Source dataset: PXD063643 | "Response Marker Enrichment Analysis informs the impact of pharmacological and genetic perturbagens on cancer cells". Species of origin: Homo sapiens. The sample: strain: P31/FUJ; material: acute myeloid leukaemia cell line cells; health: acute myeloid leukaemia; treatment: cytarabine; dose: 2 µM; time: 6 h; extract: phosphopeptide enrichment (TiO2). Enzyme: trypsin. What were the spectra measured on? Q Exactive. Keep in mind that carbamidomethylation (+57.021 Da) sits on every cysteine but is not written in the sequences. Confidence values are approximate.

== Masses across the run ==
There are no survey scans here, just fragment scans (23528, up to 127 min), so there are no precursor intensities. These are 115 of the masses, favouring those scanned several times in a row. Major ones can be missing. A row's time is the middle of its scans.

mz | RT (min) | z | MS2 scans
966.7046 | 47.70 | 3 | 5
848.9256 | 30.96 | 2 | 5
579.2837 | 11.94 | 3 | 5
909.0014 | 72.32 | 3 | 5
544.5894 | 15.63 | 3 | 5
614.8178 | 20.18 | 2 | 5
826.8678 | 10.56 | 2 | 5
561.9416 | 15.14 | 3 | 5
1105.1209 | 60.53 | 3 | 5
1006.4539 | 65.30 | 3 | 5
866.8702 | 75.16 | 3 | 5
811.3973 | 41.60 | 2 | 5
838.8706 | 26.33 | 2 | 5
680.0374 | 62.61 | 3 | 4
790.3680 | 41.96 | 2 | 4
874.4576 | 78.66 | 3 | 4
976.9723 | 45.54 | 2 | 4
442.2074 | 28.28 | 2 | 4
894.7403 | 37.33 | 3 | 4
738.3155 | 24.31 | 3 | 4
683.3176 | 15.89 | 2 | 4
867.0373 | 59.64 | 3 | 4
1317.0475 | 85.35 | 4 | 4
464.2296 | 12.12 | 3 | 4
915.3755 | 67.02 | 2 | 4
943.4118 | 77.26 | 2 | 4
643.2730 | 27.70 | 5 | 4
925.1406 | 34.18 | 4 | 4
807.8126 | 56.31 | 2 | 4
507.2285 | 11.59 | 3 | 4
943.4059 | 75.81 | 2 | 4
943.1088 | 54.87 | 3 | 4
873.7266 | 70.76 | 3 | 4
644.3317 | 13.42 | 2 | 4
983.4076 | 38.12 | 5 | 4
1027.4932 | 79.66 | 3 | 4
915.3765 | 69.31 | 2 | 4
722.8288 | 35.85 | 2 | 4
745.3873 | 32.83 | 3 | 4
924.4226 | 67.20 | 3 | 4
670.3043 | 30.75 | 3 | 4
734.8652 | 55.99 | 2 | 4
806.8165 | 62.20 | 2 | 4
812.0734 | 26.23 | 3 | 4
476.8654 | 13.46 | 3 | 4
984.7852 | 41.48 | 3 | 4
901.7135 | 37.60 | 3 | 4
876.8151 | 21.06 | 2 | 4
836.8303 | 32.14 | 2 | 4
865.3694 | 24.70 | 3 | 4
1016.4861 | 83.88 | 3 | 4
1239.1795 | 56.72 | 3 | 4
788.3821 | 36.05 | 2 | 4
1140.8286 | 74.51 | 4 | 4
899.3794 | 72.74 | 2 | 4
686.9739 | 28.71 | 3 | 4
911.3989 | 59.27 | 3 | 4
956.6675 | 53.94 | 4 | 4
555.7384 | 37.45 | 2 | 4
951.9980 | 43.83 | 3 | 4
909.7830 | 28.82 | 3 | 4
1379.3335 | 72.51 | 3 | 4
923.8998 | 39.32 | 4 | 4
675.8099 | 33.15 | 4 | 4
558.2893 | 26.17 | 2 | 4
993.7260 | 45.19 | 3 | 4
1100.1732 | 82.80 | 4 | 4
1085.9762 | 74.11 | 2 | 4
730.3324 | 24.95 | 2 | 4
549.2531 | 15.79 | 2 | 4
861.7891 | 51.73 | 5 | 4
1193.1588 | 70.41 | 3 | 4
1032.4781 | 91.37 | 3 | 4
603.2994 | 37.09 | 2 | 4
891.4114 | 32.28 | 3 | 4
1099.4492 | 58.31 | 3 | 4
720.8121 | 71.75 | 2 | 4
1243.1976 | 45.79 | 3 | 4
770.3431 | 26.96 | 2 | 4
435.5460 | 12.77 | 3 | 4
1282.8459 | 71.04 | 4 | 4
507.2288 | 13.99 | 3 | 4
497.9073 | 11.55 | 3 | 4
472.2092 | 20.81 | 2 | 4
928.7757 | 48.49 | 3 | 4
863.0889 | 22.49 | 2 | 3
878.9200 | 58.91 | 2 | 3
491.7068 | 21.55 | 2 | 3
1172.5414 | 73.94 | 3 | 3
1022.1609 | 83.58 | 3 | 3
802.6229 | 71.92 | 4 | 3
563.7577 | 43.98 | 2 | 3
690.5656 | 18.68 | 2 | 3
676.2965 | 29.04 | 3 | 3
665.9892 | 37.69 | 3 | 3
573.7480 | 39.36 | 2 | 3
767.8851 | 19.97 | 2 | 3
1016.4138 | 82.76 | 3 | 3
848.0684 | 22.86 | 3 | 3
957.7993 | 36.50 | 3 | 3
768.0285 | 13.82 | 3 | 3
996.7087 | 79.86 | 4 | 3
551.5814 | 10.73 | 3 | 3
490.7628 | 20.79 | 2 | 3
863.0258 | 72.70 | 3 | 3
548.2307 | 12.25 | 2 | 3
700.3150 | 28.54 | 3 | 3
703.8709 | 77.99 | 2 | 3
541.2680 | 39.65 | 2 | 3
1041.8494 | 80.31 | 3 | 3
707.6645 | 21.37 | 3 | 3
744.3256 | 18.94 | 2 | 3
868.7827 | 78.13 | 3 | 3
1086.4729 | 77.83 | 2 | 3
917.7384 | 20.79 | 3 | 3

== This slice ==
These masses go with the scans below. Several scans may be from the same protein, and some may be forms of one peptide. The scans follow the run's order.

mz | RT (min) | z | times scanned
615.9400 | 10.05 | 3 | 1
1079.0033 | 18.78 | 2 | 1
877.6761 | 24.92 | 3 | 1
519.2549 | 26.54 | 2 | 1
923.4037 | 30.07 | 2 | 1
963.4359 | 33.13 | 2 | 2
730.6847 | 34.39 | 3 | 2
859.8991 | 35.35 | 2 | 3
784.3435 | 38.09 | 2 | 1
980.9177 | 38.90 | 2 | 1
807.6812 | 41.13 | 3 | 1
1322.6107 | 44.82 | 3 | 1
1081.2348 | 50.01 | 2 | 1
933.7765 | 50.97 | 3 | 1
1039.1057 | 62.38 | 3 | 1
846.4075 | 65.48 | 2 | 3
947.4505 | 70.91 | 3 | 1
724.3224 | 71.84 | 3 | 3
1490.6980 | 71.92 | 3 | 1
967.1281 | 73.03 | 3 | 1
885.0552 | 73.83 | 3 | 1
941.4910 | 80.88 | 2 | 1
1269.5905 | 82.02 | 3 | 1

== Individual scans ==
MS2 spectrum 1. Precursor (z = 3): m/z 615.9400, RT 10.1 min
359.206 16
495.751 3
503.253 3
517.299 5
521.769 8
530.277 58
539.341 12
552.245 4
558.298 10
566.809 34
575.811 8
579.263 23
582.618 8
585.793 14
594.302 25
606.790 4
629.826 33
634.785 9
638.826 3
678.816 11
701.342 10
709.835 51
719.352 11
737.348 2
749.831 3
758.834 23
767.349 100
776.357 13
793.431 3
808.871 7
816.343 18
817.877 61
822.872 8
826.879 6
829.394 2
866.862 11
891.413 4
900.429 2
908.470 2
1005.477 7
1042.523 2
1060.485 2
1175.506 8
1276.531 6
Ranking:
* LTDCAQPSRPHGS[Phospho]PSR | moderate
* LTDCAQPS[Phospho]RPHGSPSR | very weak
Too few site-determining ions to place the modification firmly.
Protein: RNA polymerase II elongation factor ELL (ELL, P55199)
Fragment ions, taking the likeliest candidate: 359.206 y3 +PSR, 1060.485 y9, 579.263 y10^2 +P, 678.816 y12^2 +AQ, 758.834 y13^2 +C, 816.343 y14^2 +D, 866.862 y15^2 +T, 719.352 y7-H3PO4, 530.277 y10-H3PO4^2, 594.302 y11-H3PO4^2, 634.785 y11-NH3^2, 629.826 y12-H3PO4^2, 709.835 y13-H3PO4^2, 749.831 y13-H2O^2, 767.349 y14-H3PO4^2, 817.877 y15-H3PO4^2

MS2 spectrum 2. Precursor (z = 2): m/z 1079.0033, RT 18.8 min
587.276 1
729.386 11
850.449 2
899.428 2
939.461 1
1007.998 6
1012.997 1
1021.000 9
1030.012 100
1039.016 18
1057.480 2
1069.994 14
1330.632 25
Ranking:
* TEEARPSPAPGPGT[Phospho]PTGTPTR | weak
Protein: TBC1 domain family member 10B (TBC1D10B, Q4KMP7), if the peptide is right
Fragment ions: 729.386 y7, 899.428 y18^2, 587.276 b5, 939.461 b9, 850.449 y18-H3PO4^2, 1330.632 b14-H3PO4, 1030.012 parent-H3PO4^2, 1069.994 parent-H2O^2

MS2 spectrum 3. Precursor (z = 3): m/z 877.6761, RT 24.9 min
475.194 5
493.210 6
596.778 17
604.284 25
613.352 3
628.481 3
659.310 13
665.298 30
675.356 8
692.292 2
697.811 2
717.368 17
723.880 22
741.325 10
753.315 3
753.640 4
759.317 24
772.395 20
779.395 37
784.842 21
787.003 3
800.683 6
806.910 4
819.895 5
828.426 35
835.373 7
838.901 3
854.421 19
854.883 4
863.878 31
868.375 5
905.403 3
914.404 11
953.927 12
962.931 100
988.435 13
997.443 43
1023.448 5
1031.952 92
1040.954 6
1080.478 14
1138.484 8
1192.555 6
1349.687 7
Ranking:
* SST[Phospho]PSS[Phospho]PTGTSSSDSGGHHIGWGER | weak
* SS[Phospho]TPSS[Phospho]PTGTSSSDSGGHHIGWGER | very weak
* S[Phospho]STPSS[Phospho]PTGTSSSDSGGHHIGWGER | very weak
Too few site-determining ions to place the modification firmly.
Protein: Phosphorylase b kinase regulatory subunit alpha, liver isoform (PHKA2, P46019)
Fragment ions, taking the likeliest candidate: 604.284 y5, 717.368 y6 +I, 854.421 y7 +H, 1192.555 y11, 596.778 y11^2, 697.811 y13^2 +SD, 741.325 y14^2 +S, 784.842 y15^2 +S, 835.373 y16^2 +T, 863.878 y17^2 +G, 914.404 y18^2 +T, 962.931 y19^2 +P, 1138.484 y22^2 +PSS[Phospho], 759.317 y22^3, 854.883 y17-H2O^2, 905.403 y18-H2O^2, 953.927 y19-H2O^2, 997.443 y20-H3PO4^2, 1040.954 y21-H3PO4^2

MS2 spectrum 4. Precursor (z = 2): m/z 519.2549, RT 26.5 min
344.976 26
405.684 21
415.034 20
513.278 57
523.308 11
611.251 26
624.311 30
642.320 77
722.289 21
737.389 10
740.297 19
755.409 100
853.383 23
Ranking:
* ALLETAS[Phospho]PR | moderate
* ALLET[Phospho]ASPR | very weak
Too few site-determining ions to place the modification firmly.
Protein: Centromere protein T (CENPT, Q96BT3)
Fragment ions, taking the likeliest candidate: 611.251 y5, 740.297 y6 +E, 853.383 y7 +L, 513.278 y5-H3PO4, 642.320 y6-H3PO4, 722.289 y6-H2O, 755.409 y7-H3PO4

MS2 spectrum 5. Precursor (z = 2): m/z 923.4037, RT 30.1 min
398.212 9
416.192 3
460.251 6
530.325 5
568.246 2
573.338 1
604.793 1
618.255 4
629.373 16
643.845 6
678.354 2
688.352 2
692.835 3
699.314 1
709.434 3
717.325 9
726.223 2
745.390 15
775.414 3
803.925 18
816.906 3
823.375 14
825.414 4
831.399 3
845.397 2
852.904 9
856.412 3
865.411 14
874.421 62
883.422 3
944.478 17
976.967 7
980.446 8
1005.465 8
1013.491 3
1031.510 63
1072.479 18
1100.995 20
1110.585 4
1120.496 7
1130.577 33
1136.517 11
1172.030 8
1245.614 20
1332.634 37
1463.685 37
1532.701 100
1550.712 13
Ranking:
* S[Phospho]KSMSDVSAEDVQNLR | strong
Protein: LIM domain only protein 7 (LMO7, Q8WWI1)
Fragment ions: 629.373 y5, 944.478 y8 +AED, 1031.510 y9 +S, 1130.577 y10 +V, 1245.614 y11 +D, 1332.634 y12 +S, 1463.685 y13 +M, 1550.712 y14 +S, 856.412 y7-NH3, 1013.491 y9-H2O, 1532.701 y14-H2O, 831.399 y15-NH3^2, 416.192 b4-H3PO4, 618.255 b6-H3PO4, 717.325 b7-H3PO4, 874.421 parent-H3PO4^2

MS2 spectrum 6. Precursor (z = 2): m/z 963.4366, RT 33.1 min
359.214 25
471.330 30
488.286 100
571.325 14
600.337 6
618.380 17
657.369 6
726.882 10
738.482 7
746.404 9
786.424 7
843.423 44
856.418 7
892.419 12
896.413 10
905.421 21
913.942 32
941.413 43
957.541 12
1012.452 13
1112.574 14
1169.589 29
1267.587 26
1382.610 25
Ranking:
* ASIANSDGPTAGSQT[Phospho]PPFK | moderate
* ASIANSDGPTAGS[Phospho]QTPPFK | very weak
Too few site-determining ions to place the modification firmly.
Protein: Phosphatase and actin regulator 2 (PHACTR2, O75167)
Fragment ions, taking the likeliest candidate: 488.286 y4, 941.413 y8, 1012.452 y9 +A, 1267.587 y12 +GPT, 1382.610 y13 +D, 571.325 y5-H3PO4, 786.424 y7-H3PO4, 843.423 y8-H3PO4, 1112.574 y11-H3PO4, 1169.589 y12-H3PO4, 896.413 b10-H2O

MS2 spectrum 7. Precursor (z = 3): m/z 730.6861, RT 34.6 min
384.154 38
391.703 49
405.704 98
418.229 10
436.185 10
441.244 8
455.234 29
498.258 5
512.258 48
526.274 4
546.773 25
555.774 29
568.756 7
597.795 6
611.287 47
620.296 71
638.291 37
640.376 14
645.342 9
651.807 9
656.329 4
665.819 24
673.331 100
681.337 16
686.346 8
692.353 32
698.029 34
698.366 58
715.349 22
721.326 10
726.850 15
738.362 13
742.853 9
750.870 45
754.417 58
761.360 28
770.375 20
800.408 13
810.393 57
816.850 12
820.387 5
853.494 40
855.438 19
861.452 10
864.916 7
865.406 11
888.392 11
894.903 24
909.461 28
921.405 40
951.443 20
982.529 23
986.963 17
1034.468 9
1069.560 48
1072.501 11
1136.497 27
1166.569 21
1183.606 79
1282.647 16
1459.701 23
Ranking:
* RPGQSFHVNSEVNSVLS[Phospho]PR | strong
* RPGQSFHVNSEVNS[Phospho]VLSPR | very weak
Too few site-determining ions to place the modification firmly.
Protein: Pumilio homolog 1 (PUM1, Q14671)
Fragment ions, taking the likeliest candidate: 738.362 y6, 526.274 b5, 673.331 b6 +F, 810.393 b7 +H, 405.704 b7^2, 909.461 b8 +V, 455.234 b8^2, 512.258 b9^2 +N, 555.774 b10^2 +S, 620.296 b11^2 +E, 726.850 b13^2 +VN, 770.375 b14^2 +S, 640.376 y6-H3PO4, 721.326 y6-NH3, 754.417 y7-H3PO4, 853.494 y8-H3PO4, 982.529 y9-H3PO4, 1069.560 y10-H3PO4, 1183.606 y11-H3PO4, 546.773 b10-H2O^2, 611.287 b11-H2O^2, 761.360 b14-H2O^2, 951.443 b17-NH3^2, 645.342 a6, 698.029 parent-H3PO4^3, 698.366 parent-H3PO4^3 13C

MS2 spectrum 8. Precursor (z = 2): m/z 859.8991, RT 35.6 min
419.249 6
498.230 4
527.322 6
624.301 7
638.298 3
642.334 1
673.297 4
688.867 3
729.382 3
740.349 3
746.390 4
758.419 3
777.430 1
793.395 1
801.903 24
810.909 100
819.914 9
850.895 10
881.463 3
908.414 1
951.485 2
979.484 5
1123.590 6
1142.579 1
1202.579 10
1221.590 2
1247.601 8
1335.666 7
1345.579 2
Ranking:
* ERPDLEAPAPGS[Phospho]PFR | very strong
Protein: Kinesin-like protein KIF13B (KIF13B, Q9NQT8)
Fragment ions: 908.414 y8, 1221.590 y11 +LEA, 498.230 b4, 740.349 b6 +LE, 979.484 b9 +APA, 642.334 y6-H3PO4, 881.463 y9-H3PO4, 1123.590 y11-H3PO4, 1335.666 y13-H3PO4, 746.390 y14-H3PO4^2, 793.395 b7-H2O, 1202.579 b12-H3PO4, 951.485 a9, 810.909 parent-H3PO4^2, 850.895 parent-H2O^2

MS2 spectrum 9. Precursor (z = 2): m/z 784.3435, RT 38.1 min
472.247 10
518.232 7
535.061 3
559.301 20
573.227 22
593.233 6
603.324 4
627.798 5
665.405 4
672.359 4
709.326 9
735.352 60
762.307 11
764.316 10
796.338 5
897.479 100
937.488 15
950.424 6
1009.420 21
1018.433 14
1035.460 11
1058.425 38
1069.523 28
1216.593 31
Ranking:
* S[Phospho]PSFGDPQLSPEAR | moderate
* SPS[Phospho]FGDPQLSPEAR | very weak
Too few site-determining ions to place the modification firmly.
Protein: Supervillin (SVIL, O95425)
Fragment ions, taking the likeliest candidate: 472.247 y4, 672.359 y6 +LS, 897.479 y8 +PQ, 1069.523 y10 +GD, 1216.593 y11 +F, 1009.420 b9, 573.227 b6-H3PO4, 735.352 parent-H3PO4^2

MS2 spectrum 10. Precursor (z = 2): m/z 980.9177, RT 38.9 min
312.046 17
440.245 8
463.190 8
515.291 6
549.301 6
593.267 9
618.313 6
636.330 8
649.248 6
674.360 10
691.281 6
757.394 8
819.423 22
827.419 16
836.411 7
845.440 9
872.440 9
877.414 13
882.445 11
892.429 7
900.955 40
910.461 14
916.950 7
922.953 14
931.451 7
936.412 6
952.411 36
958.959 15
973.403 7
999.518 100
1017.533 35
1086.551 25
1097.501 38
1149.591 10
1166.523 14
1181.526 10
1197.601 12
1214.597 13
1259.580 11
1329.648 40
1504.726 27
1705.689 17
Ranking:
* ADEFADQSPGNLS[Phospho]SSSLR | moderate
* ADEFADQS[Phospho]PGNLSSSSLR | very weak
Too few site-determining ions to place the modification firmly.
Protein: Protein aurora borealis (BORA, Q6PGQ7), if the peptide is right
Fragment ions, taking the likeliest candidate: 549.301 y5, 1097.501 y10, 463.190 b4, 649.248 b6 +AD, 618.313 y6-H3PO4, 845.440 y8-H3PO4, 999.518 y10-H3PO4, 1086.551 y11-H3PO4, 1166.523 y11-H2O, 1214.597 y12-H3PO4, 1329.648 y13-H3PO4, 936.412 y17-H2O^2

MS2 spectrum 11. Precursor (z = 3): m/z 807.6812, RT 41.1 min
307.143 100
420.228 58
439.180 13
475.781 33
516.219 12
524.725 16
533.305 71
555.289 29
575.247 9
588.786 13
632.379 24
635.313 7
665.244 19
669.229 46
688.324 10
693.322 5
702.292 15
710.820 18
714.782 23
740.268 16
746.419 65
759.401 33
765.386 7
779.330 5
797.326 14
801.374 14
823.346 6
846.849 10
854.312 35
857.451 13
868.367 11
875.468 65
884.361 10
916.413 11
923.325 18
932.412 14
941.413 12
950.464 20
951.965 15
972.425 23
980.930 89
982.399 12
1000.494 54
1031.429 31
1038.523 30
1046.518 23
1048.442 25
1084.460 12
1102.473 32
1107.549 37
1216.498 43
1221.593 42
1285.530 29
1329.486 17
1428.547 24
Ranking:
* FSKPPEDDDANS[Phospho]YENVLICK | very strong
Protein: Linker for activation of T-cells family member 2 (LAT2, Q9GZY6)
Fragment ions: 307.143 y2 +CK, 420.228 y3 +I, 533.305 y4 +L, 632.379 y5 +V, 746.419 y6 +N, 875.468 y7 +E, 1038.523 y8 +Y, 801.374 b7, 916.413 b8 +D, 1031.429 b9 +D, 516.219 b9^2, 1102.473 b10 +A, 1216.498 b11 +N, 857.451 y7-H2O, 1107.549 y9-H3PO4, 1221.593 y10-H3PO4, 932.412 y16-H3PO4^2, 980.930 y17-H3PO4^2, 1084.460 b10-H2O, 1285.530 b12-H3PO4, 439.180 int(PPED)

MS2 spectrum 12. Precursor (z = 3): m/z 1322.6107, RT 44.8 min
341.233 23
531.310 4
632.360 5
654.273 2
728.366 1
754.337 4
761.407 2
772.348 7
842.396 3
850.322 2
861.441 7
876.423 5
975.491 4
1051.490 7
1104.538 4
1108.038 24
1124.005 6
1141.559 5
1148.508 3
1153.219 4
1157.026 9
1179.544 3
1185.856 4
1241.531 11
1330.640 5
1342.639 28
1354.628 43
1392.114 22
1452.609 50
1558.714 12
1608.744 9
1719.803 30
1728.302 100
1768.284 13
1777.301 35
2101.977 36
Ranking: none found

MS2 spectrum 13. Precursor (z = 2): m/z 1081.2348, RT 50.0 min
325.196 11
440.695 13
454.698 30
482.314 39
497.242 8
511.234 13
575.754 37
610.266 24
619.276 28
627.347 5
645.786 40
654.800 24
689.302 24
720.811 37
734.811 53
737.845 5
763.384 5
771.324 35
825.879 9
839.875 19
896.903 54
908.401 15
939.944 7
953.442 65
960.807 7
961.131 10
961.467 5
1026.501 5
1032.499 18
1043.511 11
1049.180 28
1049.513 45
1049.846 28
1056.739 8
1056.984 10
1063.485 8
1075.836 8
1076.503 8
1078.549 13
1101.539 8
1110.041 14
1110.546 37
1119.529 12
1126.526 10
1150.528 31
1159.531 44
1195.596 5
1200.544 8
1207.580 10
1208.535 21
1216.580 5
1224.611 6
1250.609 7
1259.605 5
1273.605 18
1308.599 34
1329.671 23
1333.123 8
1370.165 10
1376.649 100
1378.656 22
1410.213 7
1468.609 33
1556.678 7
Ranking: not identified

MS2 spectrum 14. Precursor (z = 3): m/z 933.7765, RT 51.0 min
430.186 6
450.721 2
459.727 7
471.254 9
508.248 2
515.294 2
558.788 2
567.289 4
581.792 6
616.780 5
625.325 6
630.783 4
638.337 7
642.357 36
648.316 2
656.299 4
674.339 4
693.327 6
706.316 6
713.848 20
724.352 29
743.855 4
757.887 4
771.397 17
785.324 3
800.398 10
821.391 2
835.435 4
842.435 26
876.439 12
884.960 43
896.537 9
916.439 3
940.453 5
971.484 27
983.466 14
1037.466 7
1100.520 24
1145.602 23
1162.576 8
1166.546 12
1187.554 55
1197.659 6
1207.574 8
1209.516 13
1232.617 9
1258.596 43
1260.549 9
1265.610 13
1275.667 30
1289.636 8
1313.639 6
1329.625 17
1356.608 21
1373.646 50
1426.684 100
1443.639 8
Ranking:
* WQRPSS[Phospho]PPPFLPAASEEAEPAEGLR | moderate
* WQRPS[Phospho]SPPPFLPAASEEAEPAEGLR | very weak
Too few site-determining ions to place the modification firmly.
Protein: Taperin (TPRN, Q4KMQ1)
Fragment ions, taking the likeliest candidate: 642.357 y6, 771.397 y7 +E, 842.435 y8 +A, 971.484 y9 +E, 1100.520 y10 +E, 1187.554 y11 +S, 1258.596 y12 +A, 1329.625 y13 +A, 1426.684 y14 +P, 713.848 y14^2, 471.254 b3 +WQR, 1260.549 b10, 630.783 b10^2, 1373.646 b11 +L, 625.325 y6-NH3, 656.299 y13-H2O^2, 724.352 b6-H3PO4, 821.391 b7-H3PO4, 459.727 b8-H3PO4^2, 1162.576 b10-H3PO4, 581.792 b10-H3PO4^2, 1275.667 b11-H3PO4, 1356.608 b11-NH3, 638.337 b11-H3PO4^2, 757.887 b14-H3PO4^2, 1207.574 b23-H3PO4^2

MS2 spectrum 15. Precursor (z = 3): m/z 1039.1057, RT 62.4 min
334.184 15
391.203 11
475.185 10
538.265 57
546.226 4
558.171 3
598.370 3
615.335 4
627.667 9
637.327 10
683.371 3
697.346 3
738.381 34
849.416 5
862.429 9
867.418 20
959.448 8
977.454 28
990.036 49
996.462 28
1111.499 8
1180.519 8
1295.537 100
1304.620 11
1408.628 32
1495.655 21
Ranking:
* YGLLANTEDPTEM[Oxidation]ASLDS[Phospho]DEETVFESR | very strong
Protein: Protein FAM174C (FAM174C, Q9BVV8)
Fragment ions: 538.265 y4, 637.327 y5 +V, 738.381 y6 +T, 867.418 y7 +E, 996.462 y8 +E, 1111.499 y9 +D, 862.429 b8, 977.454 b9 +D, 1304.620 b12 +PTE, 849.416 y7-H2O, 1180.519 y10-H3PO4, 1295.537 y11-H3PO4, 1408.628 y12-H3PO4, 1495.655 y13-H3PO4, 959.448 b9-H2O, 475.185 int(PTEM[Oxidation]), 546.226 int(PTEM[Oxidation]A)

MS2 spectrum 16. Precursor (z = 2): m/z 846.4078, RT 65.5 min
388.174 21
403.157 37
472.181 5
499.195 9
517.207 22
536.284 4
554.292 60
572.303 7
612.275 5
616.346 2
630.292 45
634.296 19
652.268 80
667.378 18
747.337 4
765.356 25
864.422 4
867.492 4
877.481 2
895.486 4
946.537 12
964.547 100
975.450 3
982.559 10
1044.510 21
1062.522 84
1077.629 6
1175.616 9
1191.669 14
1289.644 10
Ranking:
* [Acetyl]-SCINLPTVLPGS[Phospho]PSK | moderate
* [Acetyl]-SCINLPTVLPGSPS[Phospho]K | very weak
Too few site-determining ions to place the modification firmly.
Protein: Thymidine kinase, cytosolic (TK1, P04183)
Fragment ions, taking the likeliest candidate: 652.268 y6, 765.356 y7 +L, 864.422 y8 +V, 1062.522 y10 +PT, 1175.616 y11 +L, 1289.644 y12 +N, 517.207 b4, 630.292 b5 +L, 554.292 y6-H3PO4, 667.378 y7-H3PO4, 747.337 y7-H2O, 867.492 y9-H3PO4, 964.547 y10-H3PO4, 1044.510 y10-H2O, 1077.629 y11-H3PO4, 1191.669 y12-H3PO4, 499.195 b4-H2O, 612.275 b5-H2O

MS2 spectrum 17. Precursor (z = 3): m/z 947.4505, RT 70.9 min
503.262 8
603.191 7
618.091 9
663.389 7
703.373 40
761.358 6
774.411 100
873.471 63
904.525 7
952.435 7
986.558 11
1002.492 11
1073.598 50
Ranking:
* PLLT[Phospho]QQIQDEDDQYSLVASLDNVR | strong
Protein: Cell cycle checkpoint protein RAD1 (RAD1, O60671)
Fragment ions: 503.262 y4, 703.373 y6 +SL, 774.411 y7 +A, 873.471 y8 +V, 986.558 y9 +L, 1073.598 y10 +S, 761.358 b6, 1002.492 b8 +IQ, 663.389 b6-H3PO4, 904.525 b8-H3PO4

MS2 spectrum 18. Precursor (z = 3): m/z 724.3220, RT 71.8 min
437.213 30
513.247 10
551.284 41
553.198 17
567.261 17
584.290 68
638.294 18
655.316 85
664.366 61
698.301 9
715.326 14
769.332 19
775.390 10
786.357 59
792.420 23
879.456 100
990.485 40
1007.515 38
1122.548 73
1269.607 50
Ranking:
* ATS[Phospho]NVFAMFDQSQIQEFK | weak
* AT[Phospho]SNVFAMFDQSQIQEFK | very weak
Too few site-determining ions to place the modification firmly.
Protein: Myosin regulatory light polypeptide 9 (MYL9, P24844) (or a close relative)
Fragment ions, taking the likeliest candidate: 551.284 y4, 664.366 y5 +I, 792.420 y6 +Q, 879.456 y7 +S, 1007.515 y8 +Q, 1122.548 y9 +D, 1269.607 y10 +F, 553.198 b5, 775.390 y6-NH3, 990.485 y8-NH3

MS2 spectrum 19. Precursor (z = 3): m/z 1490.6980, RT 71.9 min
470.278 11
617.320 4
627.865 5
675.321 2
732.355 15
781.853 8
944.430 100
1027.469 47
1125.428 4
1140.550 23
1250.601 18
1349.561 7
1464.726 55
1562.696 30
Ranking:
* QVVPPFKPNISGEFGLDNFDSQFTNEPVQLT[Phospho]PDDDDIVR | weak
Protein: Protein kinase C iota type (PRKCI, P41743), if the peptide is right
Fragment ions: 617.320 y5, 732.355 y6 +D, 944.430 y8 +PD, 1125.428 y9 +T[Phospho], 1562.696 y13, 781.853 y13^2, 1027.469 y17^2, 1140.550 y10-H3PO4, 1349.561 y11-NH3, 1464.726 y13-H3PO4

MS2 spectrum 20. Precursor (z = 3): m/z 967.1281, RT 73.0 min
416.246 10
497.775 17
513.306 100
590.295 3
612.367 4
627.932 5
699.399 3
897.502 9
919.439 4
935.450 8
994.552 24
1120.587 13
Ranking:
* VSLLFEDDVDSGGSLFGS[Phospho]PPTSVPPATK | strong
Protein: WASH complex subunit 2A (WASHC2A, Q641Q2) (or a close relative)
Fragment ions: 416.246 y4, 513.306 y5 +P, 612.367 y6 +V, 699.399 y7 +S, 897.502 y9 +PT, 994.552 y10 +P, 497.775 y10^2, 919.439 b8, 1120.587 y12-H3PO4

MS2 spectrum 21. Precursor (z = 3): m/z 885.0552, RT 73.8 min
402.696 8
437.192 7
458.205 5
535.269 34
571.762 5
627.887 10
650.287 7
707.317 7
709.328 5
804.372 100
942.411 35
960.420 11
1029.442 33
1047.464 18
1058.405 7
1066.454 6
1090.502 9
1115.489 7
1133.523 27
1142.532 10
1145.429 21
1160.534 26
Ranking:
* SESGGLGVSMVEYVLSSS[Phospho]PGDSCLR | moderate
* SESGGLGVSMVEYVLSS[Phospho]SPGDSCLR | very weak
Too few site-determining ions to place the modification firmly.
Protein: Pumilio homolog 1 (PUM1, Q14671)
Fragment ions, taking the likeliest candidate: 535.269 y4, 707.317 y6 +GD, 804.372 y7 +P, 1058.405 y9 +SS[Phospho], 1145.429 y10 +S, 1133.523 b12, 960.420 y9-H3PO4, 1047.464 y10-H3PO4, 1160.534 y11-H3PO4

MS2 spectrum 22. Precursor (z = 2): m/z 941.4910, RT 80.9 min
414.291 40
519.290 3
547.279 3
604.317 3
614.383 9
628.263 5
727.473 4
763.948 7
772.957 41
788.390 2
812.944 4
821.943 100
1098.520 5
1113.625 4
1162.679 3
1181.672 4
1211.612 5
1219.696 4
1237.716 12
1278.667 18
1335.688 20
Ranking:
* [Gln->pyro-Glu]-QQPPLGPSSS[Phospho]LLSLPGLK | weak
* [Gln->pyro-Glu]-QQPPLGPSS[Phospho]SLLSLPGLK | weak
Too few site-determining ions to place the modification firmly.
Protein: TBC1 domain family member 10B (TBC1D10B, Q4KMP7)
Fragment ions, taking the likeliest candidate: 614.383 y6, 727.473 y7 +L, 1278.667 y12, 1335.688 y13 +G, 821.943 y16^2 +PPL, 547.279 b5, 604.317 b6 +G, 788.390 b8 +PS, 1237.716 y13-H3PO4, 772.957 y16-H3PO4^2, 812.944 y16-H2O^2, 519.290 a5

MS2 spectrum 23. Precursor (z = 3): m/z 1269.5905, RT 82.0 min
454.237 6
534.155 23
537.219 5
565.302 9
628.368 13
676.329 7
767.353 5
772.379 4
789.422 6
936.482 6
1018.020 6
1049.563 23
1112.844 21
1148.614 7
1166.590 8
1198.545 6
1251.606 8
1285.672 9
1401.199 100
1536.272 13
Ranking:
* EAGLTPS[Phospho]PGDPMAGGGPQANPDYLFHVIFLGDSNVGK via the M+1 peak | weak
* EAGLT[Phospho]PSPGDPMAGGGPQANPDYLFHVIFLGDSNVGK via the M+1 peak | very weak
Too few site-determining ions to place the modification firmly.
Protein: Ras-related protein Rab-44 (RAB44, Q7Z6P3)
Fragment ions, taking the likeliest candidate: 676.329 y7, 789.422 y8 +L, 936.482 y9 +F, 1049.563 y10 +I, 1148.614 y11 +V, 1285.672 y12 +H, 1018.020 y18^2, 1251.606 y24^2, 1401.199 y27^2 +PMA, 772.379 y8-NH3, 454.237 b5-H2O

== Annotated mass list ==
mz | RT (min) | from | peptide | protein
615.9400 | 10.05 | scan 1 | LTDCAQPSRPHGS[Phospho]PSR (site uncertain) | ELL
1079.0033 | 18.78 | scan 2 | TEEARPSPAPGPGT[Phospho]PTGTPTR (uncertain) | TBC1D10B, if the peptide is right
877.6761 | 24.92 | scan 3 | SST[Phospho]PSS[Phospho]PTGTSSSDSGGHHIGWGER (site uncertain) | PHKA2
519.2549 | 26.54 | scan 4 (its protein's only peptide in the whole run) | ALLETAS[Phospho]PR (site uncertain) | CENPT (rests on one peptide)
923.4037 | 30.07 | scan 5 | S[Phospho]KSMSDVSAEDVQNLR | LMO7
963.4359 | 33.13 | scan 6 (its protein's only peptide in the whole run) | ASIANSDGPTAGSQT[Phospho]PPFK (site uncertain) | PHACTR2 (rests on one peptide)
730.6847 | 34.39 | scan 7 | RPGQSFHVNSEVNSVLS[Phospho]PR (site uncertain) | PUM1
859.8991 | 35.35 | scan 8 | ERPDLEAPAPGS[Phospho]PFR | KIF13B
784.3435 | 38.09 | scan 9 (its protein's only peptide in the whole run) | S[Phospho]PSFGDPQLSPEAR (site uncertain) | SVIL (rests on one peptide)
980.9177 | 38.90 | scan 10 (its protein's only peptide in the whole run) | ADEFADQSPGNLS[Phospho]SSSLR (uncertain) | BORA, if the peptide is right (rests on one peptide)
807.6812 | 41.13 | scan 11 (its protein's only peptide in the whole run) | FSKPPEDDDANS[Phospho]YENVLICK | LAT2 (rests on one peptide)
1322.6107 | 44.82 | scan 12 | unlabelled | -
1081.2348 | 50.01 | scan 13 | unlabelled | -
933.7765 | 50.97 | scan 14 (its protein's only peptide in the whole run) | WQRPSS[Phospho]PPPFLPAASEEAEPAEGLR (site uncertain) | TPRN (rests on one peptide)
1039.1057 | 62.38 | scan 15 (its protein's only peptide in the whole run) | YGLLANTEDPTEM[Oxidation]ASLDS[Phospho]DEETVFESR | FAM174C (rests on one peptide)
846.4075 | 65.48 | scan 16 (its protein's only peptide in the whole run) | [Acetyl]-SCINLPTVLPGS[Phospho]PSK (site uncertain) | TK1 (rests on one peptide)
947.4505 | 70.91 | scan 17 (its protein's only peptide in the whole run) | PLLT[Phospho]QQIQDEDDQYSLVASLDNVR | RAD1 (rests on one peptide)
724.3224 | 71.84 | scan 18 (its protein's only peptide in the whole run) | ATS[Phospho]NVFAMFDQSQIQEFK (site uncertain) | MYL9 (or a close relative) (rests on one peptide)
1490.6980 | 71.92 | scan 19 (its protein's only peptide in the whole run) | QVVPPFKPNISGEFGLDNFDSQFTNEPVQLT[Phospho]PDDDDIVR (uncertain) | PRKCI, if the peptide is right (rests on one peptide)
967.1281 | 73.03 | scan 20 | VSLLFEDDVDSGGSLFGS[Phospho]PPTSVPPATK | WASHC2A (or a close relative)
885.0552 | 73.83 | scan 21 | SESGGLGVSMVEYVLSSS[Phospho]PGDSCLR (site uncertain) | PUM1
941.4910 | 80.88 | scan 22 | [Gln->pyro-Glu]-QQPPLGPSSS[Phospho]LLSLPGLK (site uncertain) | TBC1D10B
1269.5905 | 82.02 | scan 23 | EAGLTPS[Phospho]PGDPMAGGGPQANPDYLFHVIFLGDSNVGK via the M+1 peak (site uncertain) | RAB44

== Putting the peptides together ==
- Scans 7 and 21: 2 peptides of Pumilio homolog 1 (PUM1, Q14671). These scans cover residues 193-236 of its 1186 residues.